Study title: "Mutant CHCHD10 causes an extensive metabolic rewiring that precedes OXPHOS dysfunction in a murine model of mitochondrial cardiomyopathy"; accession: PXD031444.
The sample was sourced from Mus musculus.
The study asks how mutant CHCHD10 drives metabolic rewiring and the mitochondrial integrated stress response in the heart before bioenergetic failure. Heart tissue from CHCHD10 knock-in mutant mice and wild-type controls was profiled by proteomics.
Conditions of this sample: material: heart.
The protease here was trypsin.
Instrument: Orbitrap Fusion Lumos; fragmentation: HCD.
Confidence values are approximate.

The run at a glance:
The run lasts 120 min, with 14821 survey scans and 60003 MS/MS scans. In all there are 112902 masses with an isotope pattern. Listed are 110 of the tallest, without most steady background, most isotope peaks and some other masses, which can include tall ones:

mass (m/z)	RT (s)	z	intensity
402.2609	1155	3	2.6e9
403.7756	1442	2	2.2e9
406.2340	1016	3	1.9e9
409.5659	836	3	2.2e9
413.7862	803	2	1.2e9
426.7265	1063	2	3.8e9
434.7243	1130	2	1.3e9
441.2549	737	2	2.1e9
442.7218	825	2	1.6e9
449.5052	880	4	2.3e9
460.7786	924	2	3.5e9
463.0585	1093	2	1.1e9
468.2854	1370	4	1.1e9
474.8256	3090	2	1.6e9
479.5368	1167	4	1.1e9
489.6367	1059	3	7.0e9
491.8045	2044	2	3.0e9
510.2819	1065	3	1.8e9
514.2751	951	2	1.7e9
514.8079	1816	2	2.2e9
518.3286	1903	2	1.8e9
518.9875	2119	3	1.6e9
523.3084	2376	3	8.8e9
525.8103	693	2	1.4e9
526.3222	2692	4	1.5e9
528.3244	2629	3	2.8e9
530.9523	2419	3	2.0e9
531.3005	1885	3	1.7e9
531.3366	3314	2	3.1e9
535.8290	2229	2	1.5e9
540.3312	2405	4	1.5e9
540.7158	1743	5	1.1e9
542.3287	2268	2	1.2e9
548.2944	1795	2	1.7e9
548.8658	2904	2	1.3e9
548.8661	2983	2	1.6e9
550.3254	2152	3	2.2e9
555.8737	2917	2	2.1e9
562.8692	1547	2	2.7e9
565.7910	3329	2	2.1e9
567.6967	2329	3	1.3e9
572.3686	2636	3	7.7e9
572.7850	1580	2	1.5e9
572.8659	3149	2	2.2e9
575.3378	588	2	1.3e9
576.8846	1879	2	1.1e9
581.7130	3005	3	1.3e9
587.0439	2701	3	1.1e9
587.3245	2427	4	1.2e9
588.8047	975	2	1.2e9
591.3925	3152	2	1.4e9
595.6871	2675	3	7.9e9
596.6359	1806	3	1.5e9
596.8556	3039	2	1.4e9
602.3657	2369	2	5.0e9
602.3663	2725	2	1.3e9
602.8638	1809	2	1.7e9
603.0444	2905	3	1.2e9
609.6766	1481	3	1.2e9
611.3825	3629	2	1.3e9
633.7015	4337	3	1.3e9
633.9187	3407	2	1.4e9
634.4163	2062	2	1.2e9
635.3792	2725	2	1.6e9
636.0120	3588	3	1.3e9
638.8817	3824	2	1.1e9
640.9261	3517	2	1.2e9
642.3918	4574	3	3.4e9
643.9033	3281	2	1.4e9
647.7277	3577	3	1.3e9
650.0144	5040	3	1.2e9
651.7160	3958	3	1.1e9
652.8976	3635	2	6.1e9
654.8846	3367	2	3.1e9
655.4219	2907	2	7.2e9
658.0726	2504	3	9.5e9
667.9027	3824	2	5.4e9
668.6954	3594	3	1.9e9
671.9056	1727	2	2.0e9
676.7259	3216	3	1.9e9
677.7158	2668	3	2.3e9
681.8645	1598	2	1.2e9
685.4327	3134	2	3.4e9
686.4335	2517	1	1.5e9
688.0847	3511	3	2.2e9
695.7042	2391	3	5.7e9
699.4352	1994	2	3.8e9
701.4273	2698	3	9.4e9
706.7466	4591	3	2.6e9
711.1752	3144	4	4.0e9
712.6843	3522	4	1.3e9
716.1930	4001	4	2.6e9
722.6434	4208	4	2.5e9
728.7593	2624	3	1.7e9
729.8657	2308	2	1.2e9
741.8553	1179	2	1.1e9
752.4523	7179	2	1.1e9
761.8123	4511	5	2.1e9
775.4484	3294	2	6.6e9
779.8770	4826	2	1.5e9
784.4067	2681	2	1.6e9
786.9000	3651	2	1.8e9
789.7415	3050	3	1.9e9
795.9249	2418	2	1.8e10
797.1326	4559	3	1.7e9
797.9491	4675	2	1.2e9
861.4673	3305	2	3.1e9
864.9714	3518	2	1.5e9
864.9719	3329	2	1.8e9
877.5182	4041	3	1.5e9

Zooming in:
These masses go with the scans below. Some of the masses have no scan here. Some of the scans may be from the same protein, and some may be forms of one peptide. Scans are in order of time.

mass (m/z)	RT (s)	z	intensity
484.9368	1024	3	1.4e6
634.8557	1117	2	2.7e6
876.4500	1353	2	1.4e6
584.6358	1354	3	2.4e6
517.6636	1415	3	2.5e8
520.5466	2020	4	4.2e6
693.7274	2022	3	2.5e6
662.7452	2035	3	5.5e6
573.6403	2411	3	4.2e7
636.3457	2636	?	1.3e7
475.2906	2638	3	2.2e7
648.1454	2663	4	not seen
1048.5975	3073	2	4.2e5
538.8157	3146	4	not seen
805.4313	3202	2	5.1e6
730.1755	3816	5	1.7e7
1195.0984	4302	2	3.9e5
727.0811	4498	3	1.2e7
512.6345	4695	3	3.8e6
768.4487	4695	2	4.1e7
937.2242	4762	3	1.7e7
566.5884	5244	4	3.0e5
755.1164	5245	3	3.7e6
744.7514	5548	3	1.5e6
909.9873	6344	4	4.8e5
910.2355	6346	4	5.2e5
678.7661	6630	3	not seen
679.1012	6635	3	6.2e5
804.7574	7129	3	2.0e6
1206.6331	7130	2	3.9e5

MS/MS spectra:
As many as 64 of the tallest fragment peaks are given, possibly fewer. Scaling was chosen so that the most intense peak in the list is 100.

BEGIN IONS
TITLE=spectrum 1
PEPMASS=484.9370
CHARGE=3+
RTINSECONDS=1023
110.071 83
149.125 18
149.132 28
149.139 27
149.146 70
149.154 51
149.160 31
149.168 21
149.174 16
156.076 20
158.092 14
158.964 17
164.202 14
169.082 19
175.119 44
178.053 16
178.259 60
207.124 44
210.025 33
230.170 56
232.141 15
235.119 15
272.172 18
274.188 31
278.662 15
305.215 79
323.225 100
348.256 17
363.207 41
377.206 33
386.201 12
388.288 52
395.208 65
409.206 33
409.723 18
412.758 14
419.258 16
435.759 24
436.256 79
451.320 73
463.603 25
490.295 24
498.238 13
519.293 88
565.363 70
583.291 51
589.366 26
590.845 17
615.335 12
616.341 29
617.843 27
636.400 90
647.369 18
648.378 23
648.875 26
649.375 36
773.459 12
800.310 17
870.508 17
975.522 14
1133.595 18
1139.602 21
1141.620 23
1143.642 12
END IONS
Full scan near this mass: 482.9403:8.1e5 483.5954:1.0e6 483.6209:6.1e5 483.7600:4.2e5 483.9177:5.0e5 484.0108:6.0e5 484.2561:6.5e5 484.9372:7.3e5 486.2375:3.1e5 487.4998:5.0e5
Annotated peaks: y1+ = 451.320, y2+ = 565.363, y3+ = 636.400, y4+ = 773.459, y5+ = 870.508, y5++ = 435.759, b1+ = 436.256, b2+ = 583.291, b4++ = 409.206, b2-CH4SO+ = 519.293, b3-CH4SO+ = 616.341, precursor-CH4SO+++ = 463.603, imm(H) = 110.071, tag ion = 305.215
Potential peptides:
1. [+304.2071]-MM[+15.9949]PHANK[+304.2071] (prob. 0.98)
Protein: Apolipoprotein A-IV (Apoa4, P06728)

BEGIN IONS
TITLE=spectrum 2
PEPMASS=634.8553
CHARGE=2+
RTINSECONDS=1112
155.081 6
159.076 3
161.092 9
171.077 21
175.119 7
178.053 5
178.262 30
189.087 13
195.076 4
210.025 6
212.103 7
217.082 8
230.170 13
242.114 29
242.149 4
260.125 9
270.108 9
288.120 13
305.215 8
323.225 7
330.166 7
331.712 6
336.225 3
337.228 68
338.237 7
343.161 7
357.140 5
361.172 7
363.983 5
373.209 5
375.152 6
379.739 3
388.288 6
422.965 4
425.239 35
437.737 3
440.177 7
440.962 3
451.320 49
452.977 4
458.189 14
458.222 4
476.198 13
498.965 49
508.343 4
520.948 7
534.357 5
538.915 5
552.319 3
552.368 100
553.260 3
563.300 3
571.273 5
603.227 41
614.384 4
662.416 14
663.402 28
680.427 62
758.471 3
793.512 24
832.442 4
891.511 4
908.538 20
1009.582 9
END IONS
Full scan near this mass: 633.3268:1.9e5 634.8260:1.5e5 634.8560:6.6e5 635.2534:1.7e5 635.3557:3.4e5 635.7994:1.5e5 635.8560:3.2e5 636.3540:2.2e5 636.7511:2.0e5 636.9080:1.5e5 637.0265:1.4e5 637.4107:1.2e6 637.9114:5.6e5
Annotated peaks: y1+ = 451.320, y2+ = 552.368, y3+ = 680.427, y4+ = 793.512, y5+ = 908.538, y6+ = 1009.582, b2+ = 189.087, b3+ = 260.125, b4+ = 361.172, b5+ = 476.198, y2-H2O+ = 534.357, y3-H2O+ = 662.416, y3-NH3+ = 663.402, y5-NH3+ = 891.511, b2-H2O+ = 171.077, b3-H2O+ = 242.114, b4-H2O+ = 343.161, b5-H2O+ = 458.189, b6-H2O+ = 571.273, a2+ = 161.092, int. SA = 159.076, int. TD = 217.082, int. LQ = 242.149, int. ATD-H2O = 270.108, int. ATD = 288.120, int. TDL = 330.166, int. SATD = 375.152, int. TDLQ = 458.222, tag ion = 305.215
Potential peptides:
1. TSATDLQTK[+304.2071] (prob. 0.99)
Protein: 3'(2'),5'-bisphosphate nucleotidase 1 (Bpnt1, Q9Z0S1)

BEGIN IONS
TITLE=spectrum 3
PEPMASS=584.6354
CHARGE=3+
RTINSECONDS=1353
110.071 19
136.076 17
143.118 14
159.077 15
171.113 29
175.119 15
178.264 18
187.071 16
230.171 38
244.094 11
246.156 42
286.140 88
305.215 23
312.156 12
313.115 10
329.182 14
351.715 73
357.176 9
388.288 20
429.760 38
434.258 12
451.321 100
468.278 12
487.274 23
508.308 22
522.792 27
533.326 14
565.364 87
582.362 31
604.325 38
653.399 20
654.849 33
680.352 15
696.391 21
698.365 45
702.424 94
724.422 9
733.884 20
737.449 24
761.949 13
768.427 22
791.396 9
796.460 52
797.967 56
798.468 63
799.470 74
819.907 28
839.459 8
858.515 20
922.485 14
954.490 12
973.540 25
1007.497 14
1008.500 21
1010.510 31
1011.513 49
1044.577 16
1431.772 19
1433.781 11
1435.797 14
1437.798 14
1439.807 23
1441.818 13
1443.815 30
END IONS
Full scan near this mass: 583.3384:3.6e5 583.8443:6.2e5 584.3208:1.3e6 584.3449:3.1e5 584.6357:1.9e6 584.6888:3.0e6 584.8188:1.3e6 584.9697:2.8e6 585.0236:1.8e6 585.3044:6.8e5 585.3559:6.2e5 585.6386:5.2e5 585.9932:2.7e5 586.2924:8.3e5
Annotated peaks: y1+ = 451.321, y2+ = 565.364, y3+ = 702.424, y3++ = 351.715, y5+ = 858.515, y5++ = 429.760, y6+ = 973.540, y6++ = 487.274, y7+ = 1044.577, y7++ = 522.792, y8++ = 604.325, y9++ = 654.849, y10++ = 698.365, y11++ = 733.884, y12++ = 791.396, y13++ = 819.907, b2+ = 171.113, b3+ = 286.140, b4+ = 357.176, a2+ = 143.118, a4+ = 329.182, int. AS = 159.077, int. DA = 187.071, int. GDA = 244.094, imm(H) = 110.071, imm(Y) = 136.076, tag ion = 305.215
Potential peptides:
1. LGDASTYADGVHNK[+304.2071] (prob. 0.99)
Protein: Apolipoprotein A-IV (Apoa4, P06728)

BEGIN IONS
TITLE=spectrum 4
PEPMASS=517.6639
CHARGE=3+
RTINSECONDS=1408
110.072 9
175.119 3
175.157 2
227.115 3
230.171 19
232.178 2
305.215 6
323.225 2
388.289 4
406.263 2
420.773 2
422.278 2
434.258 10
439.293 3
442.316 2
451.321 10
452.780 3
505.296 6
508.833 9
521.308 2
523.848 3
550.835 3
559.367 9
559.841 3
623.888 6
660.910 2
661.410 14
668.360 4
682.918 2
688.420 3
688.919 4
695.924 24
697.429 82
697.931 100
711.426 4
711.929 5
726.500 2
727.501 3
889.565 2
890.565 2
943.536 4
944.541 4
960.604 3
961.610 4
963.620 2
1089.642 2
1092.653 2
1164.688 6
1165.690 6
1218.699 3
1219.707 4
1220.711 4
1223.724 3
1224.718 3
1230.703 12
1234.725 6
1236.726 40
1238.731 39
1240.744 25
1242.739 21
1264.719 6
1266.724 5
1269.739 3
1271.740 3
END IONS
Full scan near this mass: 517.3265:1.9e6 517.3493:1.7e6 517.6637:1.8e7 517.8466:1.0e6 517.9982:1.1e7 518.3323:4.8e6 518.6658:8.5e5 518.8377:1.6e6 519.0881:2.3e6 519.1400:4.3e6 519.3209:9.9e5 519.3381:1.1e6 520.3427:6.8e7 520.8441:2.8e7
Annotated peaks: none
Potential peptides: unidentified

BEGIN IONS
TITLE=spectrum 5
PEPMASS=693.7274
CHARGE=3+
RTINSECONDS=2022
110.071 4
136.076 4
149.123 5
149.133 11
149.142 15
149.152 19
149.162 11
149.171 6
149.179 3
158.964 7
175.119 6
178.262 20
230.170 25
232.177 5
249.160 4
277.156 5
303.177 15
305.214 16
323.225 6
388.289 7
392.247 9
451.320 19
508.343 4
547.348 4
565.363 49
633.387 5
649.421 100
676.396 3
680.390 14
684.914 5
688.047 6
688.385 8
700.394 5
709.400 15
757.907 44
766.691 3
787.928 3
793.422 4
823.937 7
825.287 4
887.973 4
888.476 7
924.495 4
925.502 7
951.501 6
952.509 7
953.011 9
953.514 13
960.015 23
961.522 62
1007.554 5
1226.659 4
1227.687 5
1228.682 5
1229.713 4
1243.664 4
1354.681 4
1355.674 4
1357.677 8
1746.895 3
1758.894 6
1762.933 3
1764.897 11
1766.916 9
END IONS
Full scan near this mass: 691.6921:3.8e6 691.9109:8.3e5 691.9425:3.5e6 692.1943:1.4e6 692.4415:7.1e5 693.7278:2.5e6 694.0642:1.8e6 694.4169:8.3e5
Annotated peaks: y1+ = 451.320, y2+ = 508.343, y3+ = 565.363, y4+ = 680.390, y11++ = 787.928, b1+ = 392.247, b3+ = 633.387, b4+ = 793.422, b6+ = 1007.554, b9++ = 700.394, b10++ = 757.907, b8-NH3+ = 1226.659, precursor-NH3+++ = 688.047, imm(H) = 110.071, tag ion = 305.214, precursor-NH3+++ M+1 = 688.385
Potential peptides:
1. [+304.2071]-SIQC[+57.0215]LTVHRN[+0.9840]GGK[+304.2071] (prob. 0.99)
Protein: WD repeat-containing protein 1 (Wdr1, O88342)

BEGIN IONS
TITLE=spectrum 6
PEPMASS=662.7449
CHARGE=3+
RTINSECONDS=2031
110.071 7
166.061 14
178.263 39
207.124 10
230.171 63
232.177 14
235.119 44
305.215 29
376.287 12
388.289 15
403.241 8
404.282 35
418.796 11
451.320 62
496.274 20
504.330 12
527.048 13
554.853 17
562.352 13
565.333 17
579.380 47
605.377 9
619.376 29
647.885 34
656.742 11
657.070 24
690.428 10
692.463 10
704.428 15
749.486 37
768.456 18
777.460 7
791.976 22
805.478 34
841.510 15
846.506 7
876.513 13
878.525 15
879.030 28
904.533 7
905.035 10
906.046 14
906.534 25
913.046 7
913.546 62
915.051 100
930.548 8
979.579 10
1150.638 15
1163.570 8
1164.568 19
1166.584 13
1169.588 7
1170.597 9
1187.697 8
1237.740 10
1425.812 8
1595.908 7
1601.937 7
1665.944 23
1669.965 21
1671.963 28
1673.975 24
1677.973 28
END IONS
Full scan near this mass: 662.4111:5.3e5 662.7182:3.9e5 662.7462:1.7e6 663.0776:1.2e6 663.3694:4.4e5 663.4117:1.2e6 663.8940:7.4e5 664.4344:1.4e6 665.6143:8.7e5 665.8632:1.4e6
Annotated peaks: y1+ = 451.320, y2+ = 579.380, y3+ = 692.463, y4+ = 749.486, y5+ = 878.525, y6+ = 979.579, y8+ = 1150.638, y9++ = 791.976, b1+ = 404.282, b2++ = 418.796, b4++ = 504.330, b5++ = 554.853, b6+ = 1237.740, b6++ = 619.376, b7++ = 647.885, b8++ = 704.428, b9++ = 768.456, y2-NH3+ = 562.352, a1+ = 376.287, precursor-H2O+++ = 656.742, precursor-NH3+++ = 657.070, tag ion = 305.215
Potential peptides:
1. [+304.2071]-VK[+304.2071]GNTEGLQK[+304.2071] (prob. 0.99)
Protein: Apolipoprotein A-IV (Apoa4, P06728)

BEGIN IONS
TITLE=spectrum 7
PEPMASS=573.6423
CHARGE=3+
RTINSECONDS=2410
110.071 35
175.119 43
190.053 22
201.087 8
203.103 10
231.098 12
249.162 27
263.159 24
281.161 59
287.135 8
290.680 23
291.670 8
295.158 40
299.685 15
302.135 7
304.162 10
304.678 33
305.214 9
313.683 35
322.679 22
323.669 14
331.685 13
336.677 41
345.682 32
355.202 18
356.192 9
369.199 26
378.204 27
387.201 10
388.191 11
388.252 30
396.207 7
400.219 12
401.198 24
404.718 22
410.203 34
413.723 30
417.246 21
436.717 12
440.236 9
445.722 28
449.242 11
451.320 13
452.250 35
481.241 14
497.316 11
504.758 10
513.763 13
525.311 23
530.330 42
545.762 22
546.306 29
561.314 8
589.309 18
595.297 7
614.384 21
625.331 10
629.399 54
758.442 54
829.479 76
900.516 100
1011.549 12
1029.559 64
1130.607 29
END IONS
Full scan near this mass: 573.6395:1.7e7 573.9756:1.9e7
Annotated peaks: y1+ = 175.119, y2+ = 304.162, y3+ = 417.246, y4+ = 530.330, y5+ = 629.399, y6+ = 758.442, y7+ = 829.479, y8+ = 900.516, y9+ = 1029.559, y10+ = 1130.607, b1+ = 452.250, b2+ = 589.309, b2++ = 295.158, b3++ = 345.682, b4++ = 410.203, b5++ = 445.722, b6++ = 481.241, b7++ = 545.762, b8++ = 595.297, y2-NH3+ = 287.135, y3-NH3+ = 400.219, y9-H2O+ = 1011.549, y11-H2O++ = 625.331, b2-CH4SO+ = 525.311, b3-H2O++ = 336.677, b4-H2O++ = 401.198, b5-H2O++ = 436.717, a2+ = 561.314, int. EA = 201.087, int. TE-CO = 203.103, int. TE = 231.098, int. TEA = 302.135, imm(H) = 110.071, tag ion = 305.214
Potential peptides:
1. [+304.2071]-M[+15.9949]HTEAAEVLLER (prob. 0.99)
Protein: 3-hydroxyisobutyryl-CoA hydrolase, mitochondrial (Hibch, Q8QZS1)

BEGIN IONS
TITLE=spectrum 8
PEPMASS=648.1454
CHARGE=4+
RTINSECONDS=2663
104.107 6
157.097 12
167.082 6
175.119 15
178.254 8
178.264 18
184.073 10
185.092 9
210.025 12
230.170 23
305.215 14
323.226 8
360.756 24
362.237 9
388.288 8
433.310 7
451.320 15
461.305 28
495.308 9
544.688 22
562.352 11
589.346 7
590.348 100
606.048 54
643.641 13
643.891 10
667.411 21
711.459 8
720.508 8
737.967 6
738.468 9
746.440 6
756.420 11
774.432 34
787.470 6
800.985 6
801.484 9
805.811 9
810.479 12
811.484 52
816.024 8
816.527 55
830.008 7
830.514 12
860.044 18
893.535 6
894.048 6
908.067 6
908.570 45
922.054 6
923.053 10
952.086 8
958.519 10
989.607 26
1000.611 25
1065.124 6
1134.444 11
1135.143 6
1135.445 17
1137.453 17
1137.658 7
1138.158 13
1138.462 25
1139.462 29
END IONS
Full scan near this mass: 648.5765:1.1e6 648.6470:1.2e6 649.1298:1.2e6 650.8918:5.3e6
Annotated peaks: y1+ = 175.119, y3+ = 720.508, y3++ = 360.756, y6+ = 989.607, y6++ = 495.308, y7++ = 711.459, y9++ = 816.527, y9+++ = 544.688, y10++ = 860.044, y11++ = 908.570, y11+++ = 606.048, y12++ = 952.086, y13++ = 1000.611, y13+++ = 667.411, b1+ = 362.237, b2+ = 461.305, b3+ = 590.348, b5+ = 774.432, b7+ = 958.519, b10++ = 800.985, b5-H2O+ = 756.420, a2+ = 433.310, a3+ = 562.352, a5+ = 746.440, precursor-H2O++++ = 643.641, precursor-NH3++++ = 643.891, int. PS-CO = 157.097, int. PS-H2O = 167.082, int. PS = 185.092, tag ion = 305.215, b10++ M+1 = 801.484
Potential peptides:
1. [+304.2071]-GVEPSPSPIK[+304.2071]PGDIK[+304.2071]R (prob. 0.99)
Protein: Ubiquitin recognition factor in ER-associated degradation protein 1 (Ufd1, P70362)

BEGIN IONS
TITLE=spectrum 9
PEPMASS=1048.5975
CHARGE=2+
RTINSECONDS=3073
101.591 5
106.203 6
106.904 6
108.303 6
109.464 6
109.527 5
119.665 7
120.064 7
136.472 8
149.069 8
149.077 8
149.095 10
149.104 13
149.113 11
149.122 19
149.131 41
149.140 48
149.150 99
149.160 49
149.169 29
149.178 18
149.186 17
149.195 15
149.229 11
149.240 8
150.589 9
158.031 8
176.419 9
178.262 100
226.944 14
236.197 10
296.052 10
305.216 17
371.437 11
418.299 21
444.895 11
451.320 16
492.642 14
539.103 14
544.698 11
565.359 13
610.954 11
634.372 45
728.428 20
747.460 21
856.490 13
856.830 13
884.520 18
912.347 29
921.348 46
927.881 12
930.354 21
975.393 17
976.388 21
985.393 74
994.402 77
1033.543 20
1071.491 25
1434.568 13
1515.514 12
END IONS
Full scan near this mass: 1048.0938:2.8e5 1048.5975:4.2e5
Annotated peaks: y1+ = 451.320, y2+ = 565.359, y3+ = 728.428, y4+ = 856.490, b1+ = 418.299, b3+ = 634.372, b4+ = 747.460, b5+ = 884.520, tag ion = 305.216
Potential peptides:
1. [+304.2071]-LTDIHGNALQYNK[+304.2071] selected as M+1 (prob. 0.90)
Protein: 3'(2'),5'-bisphosphate nucleotidase 1 (Bpnt1, Q9Z0S1)

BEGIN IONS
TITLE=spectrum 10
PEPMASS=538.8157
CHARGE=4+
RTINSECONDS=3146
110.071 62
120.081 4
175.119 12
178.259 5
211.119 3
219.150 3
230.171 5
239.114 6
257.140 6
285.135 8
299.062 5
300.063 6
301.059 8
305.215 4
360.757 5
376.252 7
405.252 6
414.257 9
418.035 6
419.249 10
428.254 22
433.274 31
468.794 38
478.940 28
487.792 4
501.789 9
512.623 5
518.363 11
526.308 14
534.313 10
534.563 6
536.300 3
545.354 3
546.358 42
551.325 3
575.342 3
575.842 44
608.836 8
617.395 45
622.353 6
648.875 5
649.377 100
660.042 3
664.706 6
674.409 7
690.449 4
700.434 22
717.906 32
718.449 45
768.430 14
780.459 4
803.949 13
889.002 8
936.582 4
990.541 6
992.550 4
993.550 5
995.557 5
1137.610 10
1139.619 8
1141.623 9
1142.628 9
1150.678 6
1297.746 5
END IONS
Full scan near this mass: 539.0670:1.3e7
Annotated peaks: y1+ = 175.119, y3++ = 360.757, y5+ = 936.582, y5++ = 468.794, y6++ = 526.308, y7+ = 1150.678, y7++ = 575.842, y8+ = 1297.746, y8++ = 649.377, y9++ = 717.906, y9+++ = 478.940, y10++ = 768.430, y10+++ = 512.623, y11++ = 803.949, y11+++ = 536.300, y13++ = 889.002, b1+ = 376.252, b2+ = 433.274, b3+ = 546.358, b4+ = 617.395, b5+ = 718.449, b6++ = 428.254, b7++ = 501.789, b8++ = 551.325, b9++ = 608.836, b12+++ = 622.353, b13+++ = 660.042, b5-H2O+ = 700.434, b6-H2O++ = 419.249, a3+ = 518.363, a5+ = 690.449, precursor-H2O++++ = 534.313, precursor-NH3++++ = 534.563, int. TH-CO = 211.119, int. TH = 239.114, int. HF-CO = 257.140, int. HF = 285.135, imm(H) = 110.071, imm(F) = 120.081, tag ion = 305.215
Potential peptides:
1. [+304.2071]-AGIATHFVDSEK[+304.2071]LR (prob. 0.99)
Protein: 3-hydroxyisobutyryl-CoA hydrolase, mitochondrial (Hibch, Q8QZS1)

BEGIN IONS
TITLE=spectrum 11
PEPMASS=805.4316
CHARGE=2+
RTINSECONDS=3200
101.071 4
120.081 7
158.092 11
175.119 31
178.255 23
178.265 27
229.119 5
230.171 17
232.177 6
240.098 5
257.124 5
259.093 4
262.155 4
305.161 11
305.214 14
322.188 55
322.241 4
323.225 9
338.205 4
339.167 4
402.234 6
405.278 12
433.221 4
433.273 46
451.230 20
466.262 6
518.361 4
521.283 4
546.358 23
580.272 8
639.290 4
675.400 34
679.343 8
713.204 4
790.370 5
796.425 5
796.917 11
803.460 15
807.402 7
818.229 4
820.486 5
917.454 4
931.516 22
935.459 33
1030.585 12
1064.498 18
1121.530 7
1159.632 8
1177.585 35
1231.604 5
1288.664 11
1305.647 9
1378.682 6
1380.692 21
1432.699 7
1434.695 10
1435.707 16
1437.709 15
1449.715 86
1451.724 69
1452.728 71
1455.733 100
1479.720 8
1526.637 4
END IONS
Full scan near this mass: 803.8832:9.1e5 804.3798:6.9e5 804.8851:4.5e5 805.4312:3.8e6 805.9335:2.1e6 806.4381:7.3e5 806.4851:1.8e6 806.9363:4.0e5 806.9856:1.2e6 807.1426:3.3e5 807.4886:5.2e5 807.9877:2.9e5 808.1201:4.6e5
Annotated peaks: y1+ = 175.119, y2+ = 322.188, y3+ = 451.230, y4+ = 580.272, y5+ = 679.343, y6+ = 807.402, y7+ = 935.459, y8+ = 1064.498, y9+ = 1177.585, b1+ = 433.273, b2+ = 546.358, b3+ = 675.400, b4+ = 803.460, b5+ = 931.516, b6+ = 1030.585, b7+ = 1159.632, b8+ = 1288.664, y1-NH3+ = 158.092, y2-NH3+ = 305.161, y3-H2O+ = 433.221, y6-NH3+ = 790.370, y7-H2O+ = 917.454, a1+ = 405.278, a2+ = 518.361, precursor-H2O++ = 796.425, precursor-NH3++ = 796.917, int. VE = 229.119, int. QQ = 257.124, int. EE = 259.093, imm(Q) = 101.071, imm(F) = 120.081, tag ion = 305.214
Potential peptides:
1. [+304.2071]-QLEQQVEEFR (prob. 0.99)
Protein: Apolipoprotein A-IV (Apoa4, P06728)

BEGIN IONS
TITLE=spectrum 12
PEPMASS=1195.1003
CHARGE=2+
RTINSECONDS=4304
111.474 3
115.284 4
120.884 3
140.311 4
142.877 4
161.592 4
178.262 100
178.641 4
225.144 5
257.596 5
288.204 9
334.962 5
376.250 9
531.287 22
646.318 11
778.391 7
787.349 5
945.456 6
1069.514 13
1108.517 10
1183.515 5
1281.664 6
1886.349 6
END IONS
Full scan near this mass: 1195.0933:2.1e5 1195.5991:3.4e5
Annotated peaks: y2+ = 288.204, y4+ = 531.287, y5+ = 646.318, y8+ = 945.456, y9+ = 1108.517, b1+ = 376.250, b5+ = 778.391, b7+ = 1069.514, b9+ = 1281.664
Potential peptides:
1. [+304.2071]-AEGSEYQVLYIADDNEIR (prob. 0.90)
Protein: Prolow-density lipoprotein receptor-related protein 1 (Lrp1, Q91ZX7)

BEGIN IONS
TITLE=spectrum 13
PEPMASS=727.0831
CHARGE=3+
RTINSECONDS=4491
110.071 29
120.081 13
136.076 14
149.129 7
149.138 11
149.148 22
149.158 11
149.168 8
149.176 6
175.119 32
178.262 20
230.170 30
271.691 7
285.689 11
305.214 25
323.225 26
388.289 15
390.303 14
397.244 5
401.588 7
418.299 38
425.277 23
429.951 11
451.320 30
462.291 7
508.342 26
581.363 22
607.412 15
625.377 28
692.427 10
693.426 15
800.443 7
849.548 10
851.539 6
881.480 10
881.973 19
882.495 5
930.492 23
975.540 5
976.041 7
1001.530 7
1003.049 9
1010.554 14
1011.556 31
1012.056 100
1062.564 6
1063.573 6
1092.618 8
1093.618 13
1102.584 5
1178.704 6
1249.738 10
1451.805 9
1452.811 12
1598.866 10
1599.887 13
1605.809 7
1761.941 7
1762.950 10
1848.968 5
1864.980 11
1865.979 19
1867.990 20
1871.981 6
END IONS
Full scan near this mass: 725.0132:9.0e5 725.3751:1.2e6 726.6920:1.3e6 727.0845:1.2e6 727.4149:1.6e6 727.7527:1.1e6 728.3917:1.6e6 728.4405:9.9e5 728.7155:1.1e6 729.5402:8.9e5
Annotated peaks: y1+ = 175.119, y4+ = 849.548, y4++ = 425.277, y7+ = 1178.704, y8+ = 1249.738, y8++ = 625.377, y10+ = 1451.805, y11+ = 1598.866, y12+ = 1761.941, y12++ = 881.480, b1+ = 418.299, b2+ = 581.363, b5+ = 930.492, b6+ = 1001.530, b7+ = 1102.584, b12++ = 1003.049, a1+ = 390.303, imm(F) = 120.081, imm(Y) = 136.076, tag ion = 305.214, y12++ M+1 = 881.973, y10+ M+1 = 1452.811, y12+ M+1 = 1762.950
Potential peptides:
1. [+304.2071]-LYFSDATLDK[+304.2071]IER (prob. 0.99)
Protein: Prolow-density lipoprotein receptor-related protein 1 (Lrp1, Q91ZX7)

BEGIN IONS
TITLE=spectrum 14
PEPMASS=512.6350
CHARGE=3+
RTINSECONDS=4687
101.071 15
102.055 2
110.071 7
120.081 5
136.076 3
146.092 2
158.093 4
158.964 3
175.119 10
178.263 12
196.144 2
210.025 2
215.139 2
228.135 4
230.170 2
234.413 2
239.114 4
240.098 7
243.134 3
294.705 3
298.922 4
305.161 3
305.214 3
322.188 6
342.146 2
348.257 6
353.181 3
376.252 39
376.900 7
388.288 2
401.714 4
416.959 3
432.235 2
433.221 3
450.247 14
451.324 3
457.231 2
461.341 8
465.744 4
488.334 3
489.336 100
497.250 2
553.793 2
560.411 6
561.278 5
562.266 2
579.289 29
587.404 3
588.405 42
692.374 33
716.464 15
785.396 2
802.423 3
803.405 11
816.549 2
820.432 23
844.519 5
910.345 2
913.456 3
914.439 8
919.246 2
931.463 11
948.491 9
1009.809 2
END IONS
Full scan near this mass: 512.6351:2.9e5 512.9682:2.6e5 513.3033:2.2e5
Annotated peaks: y1+ = 175.119, y2+ = 322.188, y3+ = 450.247, y4+ = 579.289, y5+ = 692.374, y6+ = 820.432, y7+ = 948.491, b1+ = 376.252, b2+ = 489.336, b3+ = 588.405, b4+ = 716.464, b5+ = 844.519, y1-NH3+ = 158.093, y2-NH3+ = 305.161, y3-H2O+ = 432.235, y3-NH3+ = 433.221, y4-H2O+ = 561.278, y4-NH3+ = 562.266, y6-H2O+ = 802.423, y6-NH3+ = 803.405, y6-H2O++ = 401.714, y7-NH3+ = 931.463, y7-H2O++ = 465.744, a1+ = 348.257, a2+ = 461.341, a3+ = 560.411, int. LE-CO = 215.139, int. VQ = 228.135, int. LE = 243.134, imm(Q) = 101.071, imm(E) = 102.055, imm(F) = 120.081, tag ion = 305.214
Potential peptides:
1. [+304.2071]-ALVQQLEQFR (prob. 0.99)
Protein: Apolipoprotein A-IV (Apoa4, P06728)

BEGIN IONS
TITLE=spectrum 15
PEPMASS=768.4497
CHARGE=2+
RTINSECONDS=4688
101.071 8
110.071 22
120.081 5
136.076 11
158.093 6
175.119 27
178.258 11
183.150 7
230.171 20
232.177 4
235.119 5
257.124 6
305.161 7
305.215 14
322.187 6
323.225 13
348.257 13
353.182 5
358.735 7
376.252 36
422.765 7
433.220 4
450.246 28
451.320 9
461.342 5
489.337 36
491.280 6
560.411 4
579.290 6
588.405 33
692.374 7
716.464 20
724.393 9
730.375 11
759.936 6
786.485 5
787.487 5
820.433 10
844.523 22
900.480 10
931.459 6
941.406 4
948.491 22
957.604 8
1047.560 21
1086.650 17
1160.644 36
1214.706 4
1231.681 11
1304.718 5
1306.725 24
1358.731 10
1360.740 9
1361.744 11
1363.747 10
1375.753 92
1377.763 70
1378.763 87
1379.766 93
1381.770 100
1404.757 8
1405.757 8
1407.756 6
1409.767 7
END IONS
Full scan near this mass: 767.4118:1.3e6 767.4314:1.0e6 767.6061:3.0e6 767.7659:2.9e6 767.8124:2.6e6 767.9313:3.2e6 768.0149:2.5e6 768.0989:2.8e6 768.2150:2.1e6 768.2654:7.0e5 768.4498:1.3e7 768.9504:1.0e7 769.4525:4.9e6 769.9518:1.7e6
Same neutral mass as scan 14, in a different charge state and at about the same time. The peaks in common include scan 14's b5+, y1+, y2+, y3+, y4+, y5+, y6+ and y7+.
Annotated peaks: y1+ = 175.119, y2+ = 322.187, y3+ = 450.246, y4+ = 579.290, y5+ = 692.374, y6+ = 820.433, y7+ = 948.491, y8+ = 1047.560, y9+ = 1160.644, b1+ = 376.252, b2+ = 489.337, b3+ = 588.405, b4+ = 716.464, b5+ = 844.523, b6+ = 957.604, b7+ = 1086.650, b8+ = 1214.706, y1-NH3+ = 158.093, y2-NH3+ = 305.161, y3-NH3+ = 433.220, y7-NH3+ = 931.459, a1+ = 348.257, a2+ = 461.342, a3+ = 560.411, precursor-NH3++ = 759.936, imm(Q) = 101.071, imm(F) = 120.081, tag ion = 305.215
Potential peptides:
1. [+304.2071]-ALVQQLEQFR (prob. 0.99)
Protein: Apolipoprotein A-IV (Apoa4, P06728)

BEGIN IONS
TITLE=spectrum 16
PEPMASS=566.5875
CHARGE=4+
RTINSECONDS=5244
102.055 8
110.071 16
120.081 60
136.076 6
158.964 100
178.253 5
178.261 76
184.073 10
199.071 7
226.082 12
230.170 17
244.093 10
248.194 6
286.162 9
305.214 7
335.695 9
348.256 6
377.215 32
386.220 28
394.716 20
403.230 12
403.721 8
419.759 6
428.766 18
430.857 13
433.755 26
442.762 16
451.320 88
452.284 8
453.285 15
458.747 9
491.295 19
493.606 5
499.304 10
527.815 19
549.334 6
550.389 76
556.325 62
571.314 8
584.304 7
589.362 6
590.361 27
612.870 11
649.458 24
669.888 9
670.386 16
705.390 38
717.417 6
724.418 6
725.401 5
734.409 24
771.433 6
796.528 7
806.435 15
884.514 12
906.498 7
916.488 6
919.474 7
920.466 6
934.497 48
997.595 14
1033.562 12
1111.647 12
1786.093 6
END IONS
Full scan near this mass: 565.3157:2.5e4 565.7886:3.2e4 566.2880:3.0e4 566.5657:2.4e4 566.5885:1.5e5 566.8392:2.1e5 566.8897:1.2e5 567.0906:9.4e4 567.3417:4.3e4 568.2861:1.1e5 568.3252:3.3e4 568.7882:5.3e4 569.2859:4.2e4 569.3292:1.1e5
Annotated peaks: y1+ = 451.320, y2+ = 550.389, y3+ = 649.458, y4+ = 796.528, b2+ = 571.314, b2++ = 286.162, b3+ = 670.386, b3++ = 335.695, b4+ = 771.433, b4++ = 386.220, b5+ = 884.514, b5++ = 442.762, b6+ = 997.595, b6++ = 499.304, b7++ = 527.815, b8+ = 1111.647, b8++ = 556.325, b9++ = 612.870, b10++ = 669.888, b11++ = 734.409, b4-H2O++ = 377.215, b5-H2O++ = 433.755, b11-H2O++ = 725.401, int. NE-H2O = 226.082, int. NE = 244.093, imm(E) = 102.055, imm(H) = 110.071, imm(F) = 120.081, tag ion = 305.214
Potential peptides:
1. [+304.2071]-HEVTILGGLNEFVVK[+304.2071] (prob. 0.99)
Protein: Ubiquitin-conjugating enzyme E2 H (Ube2h, P62257)

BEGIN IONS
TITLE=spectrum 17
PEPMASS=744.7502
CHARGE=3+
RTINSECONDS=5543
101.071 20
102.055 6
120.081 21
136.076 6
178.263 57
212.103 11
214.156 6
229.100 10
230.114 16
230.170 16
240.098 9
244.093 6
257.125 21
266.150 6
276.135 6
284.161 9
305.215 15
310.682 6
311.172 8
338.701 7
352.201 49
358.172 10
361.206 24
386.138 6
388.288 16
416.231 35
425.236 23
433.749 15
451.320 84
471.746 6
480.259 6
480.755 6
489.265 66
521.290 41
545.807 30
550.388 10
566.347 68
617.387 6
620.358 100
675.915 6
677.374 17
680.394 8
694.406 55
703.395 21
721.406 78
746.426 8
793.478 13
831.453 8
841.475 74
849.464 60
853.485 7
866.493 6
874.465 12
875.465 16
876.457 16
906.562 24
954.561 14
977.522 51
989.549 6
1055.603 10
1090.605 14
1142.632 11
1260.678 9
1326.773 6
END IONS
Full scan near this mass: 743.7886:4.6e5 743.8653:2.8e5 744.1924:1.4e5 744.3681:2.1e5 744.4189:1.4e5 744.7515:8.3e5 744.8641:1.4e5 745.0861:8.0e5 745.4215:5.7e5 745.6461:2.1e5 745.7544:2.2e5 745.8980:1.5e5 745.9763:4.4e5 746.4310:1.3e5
Annotated peaks: y1+ = 451.320, y2+ = 566.347, y3+ = 694.406, y4+ = 841.475, y5+ = 954.561, y6+ = 1055.603, y7+ = 1142.632, b2+ = 521.290, b3+ = 620.358, b4+ = 721.406, b5+ = 849.464, b6+ = 977.522, b7+ = 1090.605, y3-NH3+ = 677.374, y3-H2O++ = 338.701, b4-H2O+ = 703.395, b5-H2O+ = 831.453, b9-H2O+ = 1260.678, int. TQ-H2O = 212.103, int. TQ = 230.114, int. QD = 244.093, int. QQ = 257.125, int. FQ = 276.135, int. TQQ = 358.172, imm(Q) = 101.071, imm(F) = 120.081, tag ion = 305.215
Potential peptides:
1. [+304.2071]-TDVTQQLSTLFQDK[+304.2071] (prob. 0.99)
Protein: Apolipoprotein A-IV (Apoa4, P06728)

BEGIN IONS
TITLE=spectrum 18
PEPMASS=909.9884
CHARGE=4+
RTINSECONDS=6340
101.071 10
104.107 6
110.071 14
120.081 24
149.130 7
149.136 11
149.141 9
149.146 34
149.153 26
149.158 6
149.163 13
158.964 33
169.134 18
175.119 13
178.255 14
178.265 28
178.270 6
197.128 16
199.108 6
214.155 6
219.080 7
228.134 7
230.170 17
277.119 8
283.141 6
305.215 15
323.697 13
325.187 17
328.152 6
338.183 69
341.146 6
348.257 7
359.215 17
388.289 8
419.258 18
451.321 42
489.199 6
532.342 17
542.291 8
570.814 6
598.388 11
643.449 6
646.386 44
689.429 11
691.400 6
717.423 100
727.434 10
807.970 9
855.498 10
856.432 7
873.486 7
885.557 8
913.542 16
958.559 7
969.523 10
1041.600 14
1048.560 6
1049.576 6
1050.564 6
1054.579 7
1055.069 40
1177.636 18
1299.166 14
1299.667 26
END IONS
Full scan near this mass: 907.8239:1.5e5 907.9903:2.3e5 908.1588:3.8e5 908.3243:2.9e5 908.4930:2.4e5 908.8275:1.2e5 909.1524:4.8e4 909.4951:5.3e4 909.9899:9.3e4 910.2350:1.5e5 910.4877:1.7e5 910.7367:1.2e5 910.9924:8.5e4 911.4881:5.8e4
Annotated peaks: y1+ = 175.119, y2+ = 338.183, y15++ = 1054.579, b1+ = 419.258, b2+ = 532.342, b3+ = 646.386, b4+ = 717.423, b6+ = 913.542, b7+ = 1041.600, y9-H2O+ = 1049.576, y9-NH3+ = 1050.564, a4+ = 689.429, int. NAP = 283.141, int. PVQ = 325.187, int. PFED = 489.199, imm(Q) = 101.071, imm(H) = 110.071, imm(F) = 120.081, tag ion = 305.215
Potential peptides:
1. [+304.2071]-NLNAPVQPFEDPEHMK[+304.2071]NVIALAFDYR (prob. 0.90)
Protein: Prolow-density lipoprotein receptor-related protein 1 (Lrp1, Q91ZX7)

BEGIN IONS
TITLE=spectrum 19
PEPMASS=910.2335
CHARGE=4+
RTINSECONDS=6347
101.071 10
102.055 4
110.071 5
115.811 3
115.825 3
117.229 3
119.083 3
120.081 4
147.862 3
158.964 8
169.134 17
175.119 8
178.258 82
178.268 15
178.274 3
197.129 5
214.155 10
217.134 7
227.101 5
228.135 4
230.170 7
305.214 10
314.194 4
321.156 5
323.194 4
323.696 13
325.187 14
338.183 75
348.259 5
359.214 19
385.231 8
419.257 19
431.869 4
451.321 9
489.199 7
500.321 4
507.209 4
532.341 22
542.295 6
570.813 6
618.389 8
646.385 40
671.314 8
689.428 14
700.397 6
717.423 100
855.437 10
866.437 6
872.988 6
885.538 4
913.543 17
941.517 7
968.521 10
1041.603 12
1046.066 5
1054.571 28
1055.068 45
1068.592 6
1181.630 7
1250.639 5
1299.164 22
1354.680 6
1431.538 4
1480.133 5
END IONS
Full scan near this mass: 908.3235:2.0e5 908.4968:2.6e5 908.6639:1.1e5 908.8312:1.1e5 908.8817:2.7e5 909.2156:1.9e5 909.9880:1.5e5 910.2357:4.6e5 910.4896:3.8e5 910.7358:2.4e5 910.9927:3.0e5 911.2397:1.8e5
Annotated peaks: y1+ = 175.119, y2+ = 338.183, y5+ = 671.314, y7+ = 855.437, y8+ = 968.521, y10+ = 1181.630, y12++ = 872.988, y13++ = 941.517, y15++ = 1054.571, b1+ = 419.257, b2+ = 532.341, b3+ = 646.385, b4+ = 717.423, b6+ = 913.543, b7+ = 1041.603, y2-NH3+ = 321.156, b4-NH3+ = 700.397, a3+ = 618.389, a4+ = 689.428, int. PV-CO = 169.134, int. PV = 197.129, int. PE = 227.101, int. LN = 228.135, int. PVQ = 325.187, int. PFED = 489.199, imm(Q) = 101.071, imm(E) = 102.055, imm(H) = 110.071, imm(F) = 120.081, tag ion = 305.214, y15++ M+1 = 1055.068
Potential peptides:
1. [+304.2071]-NLNAPVQPFEDPEHMK[+304.2071]NVIALAFDYR selected as M+1 (prob. 0.98)
Protein: Prolow-density lipoprotein receptor-related protein 1 (Lrp1, Q91ZX7)

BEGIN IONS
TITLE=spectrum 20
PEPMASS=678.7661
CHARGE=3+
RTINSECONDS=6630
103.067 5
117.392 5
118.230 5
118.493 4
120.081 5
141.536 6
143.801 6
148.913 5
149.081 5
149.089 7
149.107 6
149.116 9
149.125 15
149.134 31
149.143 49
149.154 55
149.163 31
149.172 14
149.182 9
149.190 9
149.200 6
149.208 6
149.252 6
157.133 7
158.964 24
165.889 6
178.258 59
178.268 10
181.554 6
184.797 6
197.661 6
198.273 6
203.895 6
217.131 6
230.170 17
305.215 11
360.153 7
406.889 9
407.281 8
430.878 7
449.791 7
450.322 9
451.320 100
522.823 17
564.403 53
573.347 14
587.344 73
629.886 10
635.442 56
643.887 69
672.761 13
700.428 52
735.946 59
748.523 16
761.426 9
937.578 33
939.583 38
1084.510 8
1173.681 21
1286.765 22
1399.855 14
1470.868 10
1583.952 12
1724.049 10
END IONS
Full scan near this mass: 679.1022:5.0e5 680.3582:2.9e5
Annotated peaks: y1+ = 451.320, y2+ = 564.403, y3+ = 635.442, y4+ = 748.523, b6++ = 522.823, b7+ = 1173.681, b7++ = 587.344, b8+ = 1286.765, b8++ = 643.887, b9+ = 1399.855, b9++ = 700.428, b10++ = 735.946, b5-NH3++ = 449.791, precursor-H2O+++ = 672.761, tag ion = 305.215
Potential peptides:
1. [+304.2071]-LRVLEEELLALK[+304.2071] (prob. 0.99)
Protein: 3-hydroxyisobutyryl-CoA hydrolase, mitochondrial (Hibch, Q8QZS1)

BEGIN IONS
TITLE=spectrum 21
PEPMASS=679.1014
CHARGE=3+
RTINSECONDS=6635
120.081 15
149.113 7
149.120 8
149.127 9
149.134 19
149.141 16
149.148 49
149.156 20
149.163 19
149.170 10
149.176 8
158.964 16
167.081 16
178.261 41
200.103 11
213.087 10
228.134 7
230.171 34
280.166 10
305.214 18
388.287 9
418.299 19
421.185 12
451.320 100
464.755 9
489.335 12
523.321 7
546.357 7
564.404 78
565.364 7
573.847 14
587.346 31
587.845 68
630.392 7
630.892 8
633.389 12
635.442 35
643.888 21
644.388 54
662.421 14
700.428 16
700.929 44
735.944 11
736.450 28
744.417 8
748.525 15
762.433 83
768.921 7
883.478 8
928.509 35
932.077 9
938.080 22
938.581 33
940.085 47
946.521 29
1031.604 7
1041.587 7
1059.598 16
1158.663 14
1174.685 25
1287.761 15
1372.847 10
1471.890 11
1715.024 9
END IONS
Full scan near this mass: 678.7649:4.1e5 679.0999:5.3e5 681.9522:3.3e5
Annotated peaks: y1+ = 451.320, y2+ = 564.404, y3+ = 635.442, y4+ = 748.525, b1+ = 418.299, b7++ = 587.346, b8++ = 643.888, b9++ = 700.428, b10++ = 735.944, tag ion = 305.214, b7++ M+1 = 587.845, b8++ M+1 = 644.388, b9++ M+1 = 700.929, b10++ M+1 = 736.450
Potential peptides:
1. [+304.2071]-LRVLEEELLALK[+304.2071] selected as M+1 (prob. 0.99)
Protein: 3-hydroxyisobutyryl-CoA hydrolase, mitochondrial (Hibch, Q8QZS1)

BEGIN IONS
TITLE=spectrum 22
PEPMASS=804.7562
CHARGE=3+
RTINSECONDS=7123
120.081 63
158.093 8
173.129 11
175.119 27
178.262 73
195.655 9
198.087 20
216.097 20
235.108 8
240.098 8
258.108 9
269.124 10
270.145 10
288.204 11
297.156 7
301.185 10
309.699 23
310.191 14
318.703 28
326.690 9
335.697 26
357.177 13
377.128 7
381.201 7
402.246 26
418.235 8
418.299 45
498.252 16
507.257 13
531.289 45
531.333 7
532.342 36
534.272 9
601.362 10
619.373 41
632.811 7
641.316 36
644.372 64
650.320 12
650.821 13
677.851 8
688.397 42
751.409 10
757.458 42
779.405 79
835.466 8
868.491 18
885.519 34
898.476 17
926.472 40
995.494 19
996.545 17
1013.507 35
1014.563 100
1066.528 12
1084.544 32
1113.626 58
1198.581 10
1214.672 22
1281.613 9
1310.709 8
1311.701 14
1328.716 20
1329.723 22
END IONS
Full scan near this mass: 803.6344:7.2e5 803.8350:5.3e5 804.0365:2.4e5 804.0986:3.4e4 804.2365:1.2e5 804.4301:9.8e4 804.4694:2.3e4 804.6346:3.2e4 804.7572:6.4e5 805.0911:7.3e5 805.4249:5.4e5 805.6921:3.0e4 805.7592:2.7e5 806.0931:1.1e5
Annotated peaks: y1+ = 175.119, y2+ = 288.204, y3+ = 402.246, y4+ = 531.289, y5+ = 644.372, y6+ = 757.458, y7+ = 885.519, y8+ = 1014.563, y9+ = 1113.626, y10+ = 1214.672, y11+ = 1328.716, b1+ = 418.299, b2+ = 532.342, b3+ = 619.373, b4+ = 779.405, b5+ = 926.472, b6+ = 1013.507, b7+ = 1084.544, b8+ = 1198.581, y1-NH3+ = 158.093, y7-NH3+ = 868.491, y8-H2O+ = 996.545, y11-H2O+ = 1310.709, y11-NH3+ = 1311.701, b3-H2O+ = 601.362, b6-H2O+ = 995.494, b7-H2O+ = 1066.528, b9-H2O+ = 1281.613, a4+ = 751.409, a5+ = 898.476, int. NT-H2O = 198.087, int. NT = 216.097, int. FS = 235.108, int. EQ-H2O = 240.098, int. EQ = 258.108, int. VEQ = 357.177, imm(F) = 120.081, y11+ M+1 = 1329.723
Potential peptides:
1. [+304.2071]-INSC[+57.0215]FSANTVEQIIENLR (prob. 0.99)
Protein: 3-hydroxyisobutyryl-CoA hydrolase, mitochondrial (Hibch, Q8QZS1)

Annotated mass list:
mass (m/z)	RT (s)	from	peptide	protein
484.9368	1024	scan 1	[+304.2071]-MM[+15.9949]PHANK[+304.2071]	Apoa4
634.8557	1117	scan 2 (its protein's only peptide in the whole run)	TSATDLQTK[+304.2071]	Bpnt1 (rests on one peptide)
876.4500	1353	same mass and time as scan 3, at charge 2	LGDASTYADGVHNK[+304.2071]	Apoa4
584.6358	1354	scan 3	LGDASTYADGVHNK[+304.2071]	Apoa4
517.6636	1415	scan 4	unassigned	-
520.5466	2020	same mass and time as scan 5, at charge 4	[+304.2071]-SIQC[+57.0215]LTVHRN[+0.9840]GGK[+304.2071]	Wdr1
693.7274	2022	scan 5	[+304.2071]-SIQC[+57.0215]LTVHRN[+0.9840]GGK[+304.2071]	Wdr1
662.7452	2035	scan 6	[+304.2071]-VK[+304.2071]GNTEGLQK[+304.2071]	Apoa4
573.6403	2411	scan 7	[+304.2071]-M[+15.9949]HTEAAEVLLER	Hibch
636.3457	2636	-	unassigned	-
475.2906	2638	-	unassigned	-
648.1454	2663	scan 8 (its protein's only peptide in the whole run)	[+304.2071]-GVEPSPSPIK[+304.2071]PGDIK[+304.2071]R	Ufd1 (rests on one peptide)
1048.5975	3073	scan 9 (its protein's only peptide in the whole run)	[+304.2071]-LTDIHGNALQYNK[+304.2071] selected as M+1	Bpnt1 (rests on one peptide)
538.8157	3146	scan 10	[+304.2071]-AGIATHFVDSEK[+304.2071]LR	Hibch
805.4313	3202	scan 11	[+304.2071]-QLEQQVEEFR	Apoa4
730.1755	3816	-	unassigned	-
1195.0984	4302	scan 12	[+304.2071]-AEGSEYQVLYIADDNEIR	Lrp1
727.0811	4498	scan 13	[+304.2071]-LYFSDATLDK[+304.2071]IER	Lrp1
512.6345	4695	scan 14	[+304.2071]-ALVQQLEQFR	Apoa4
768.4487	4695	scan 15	[+304.2071]-ALVQQLEQFR	Apoa4
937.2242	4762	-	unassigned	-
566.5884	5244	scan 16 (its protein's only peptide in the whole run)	[+304.2071]-HEVTILGGLNEFVVK[+304.2071]	Ube2h (rests on one peptide)
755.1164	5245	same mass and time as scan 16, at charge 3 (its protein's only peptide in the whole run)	[+304.2071]-HEVTILGGLNEFVVK[+304.2071]	Ube2h (rests on one peptide)
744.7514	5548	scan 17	[+304.2071]-TDVTQQLSTLFQDK[+304.2071]	Apoa4
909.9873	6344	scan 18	[+304.2071]-NLNAPVQPFEDPEHMK[+304.2071]NVIALAFDYR	Lrp1
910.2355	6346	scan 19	[+304.2071]-NLNAPVQPFEDPEHMK[+304.2071]NVIALAFDYR selected as M+1	Lrp1
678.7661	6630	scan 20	[+304.2071]-LRVLEEELLALK[+304.2071]	Hibch
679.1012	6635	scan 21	[+304.2071]-LRVLEEELLALK[+304.2071] selected as M+1	Hibch
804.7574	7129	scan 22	[+304.2071]-INSC[+57.0215]FSANTVEQIIENLR	Hibch
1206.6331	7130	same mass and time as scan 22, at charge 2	[+304.2071]-INSC[+57.0215]FSANTVEQIIENLR	Hibch

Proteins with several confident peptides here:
- Scans 1, 3, 6, 11, 14, 15 and 17: 6 peptides of Apolipoprotein A-IV (Apoa4, P06728). These scans cover residues 52-79, 113-119, 278-287, 295-304 and 317-326 of its 395 residues.
- Scans 2 and 9: 2 peptides of 3'(2'),5'-bisphosphate nucleotidase 1 (Bpnt1, Q9Z0S1). These scans cover residues 41-49 and 262-274 of its 308 residues.
- Scans 7, 10, 20, 21 and 22: 4 peptides of 3-hydroxyisobutyryl-CoA hydrolase, mitochondrial (Hibch, Q8QZS1). These scans cover residues 30-41, 209-232 and 267-284 of its 385 residues.
- Scans 12, 13, 18 and 19: 3 peptides of Prolow-density lipoprotein receptor-related protein 1 (Lrp1, Q91ZX7). These scans cover residues 2220-2245, 2392-2404 and 3863-3880 of its 4545 residues.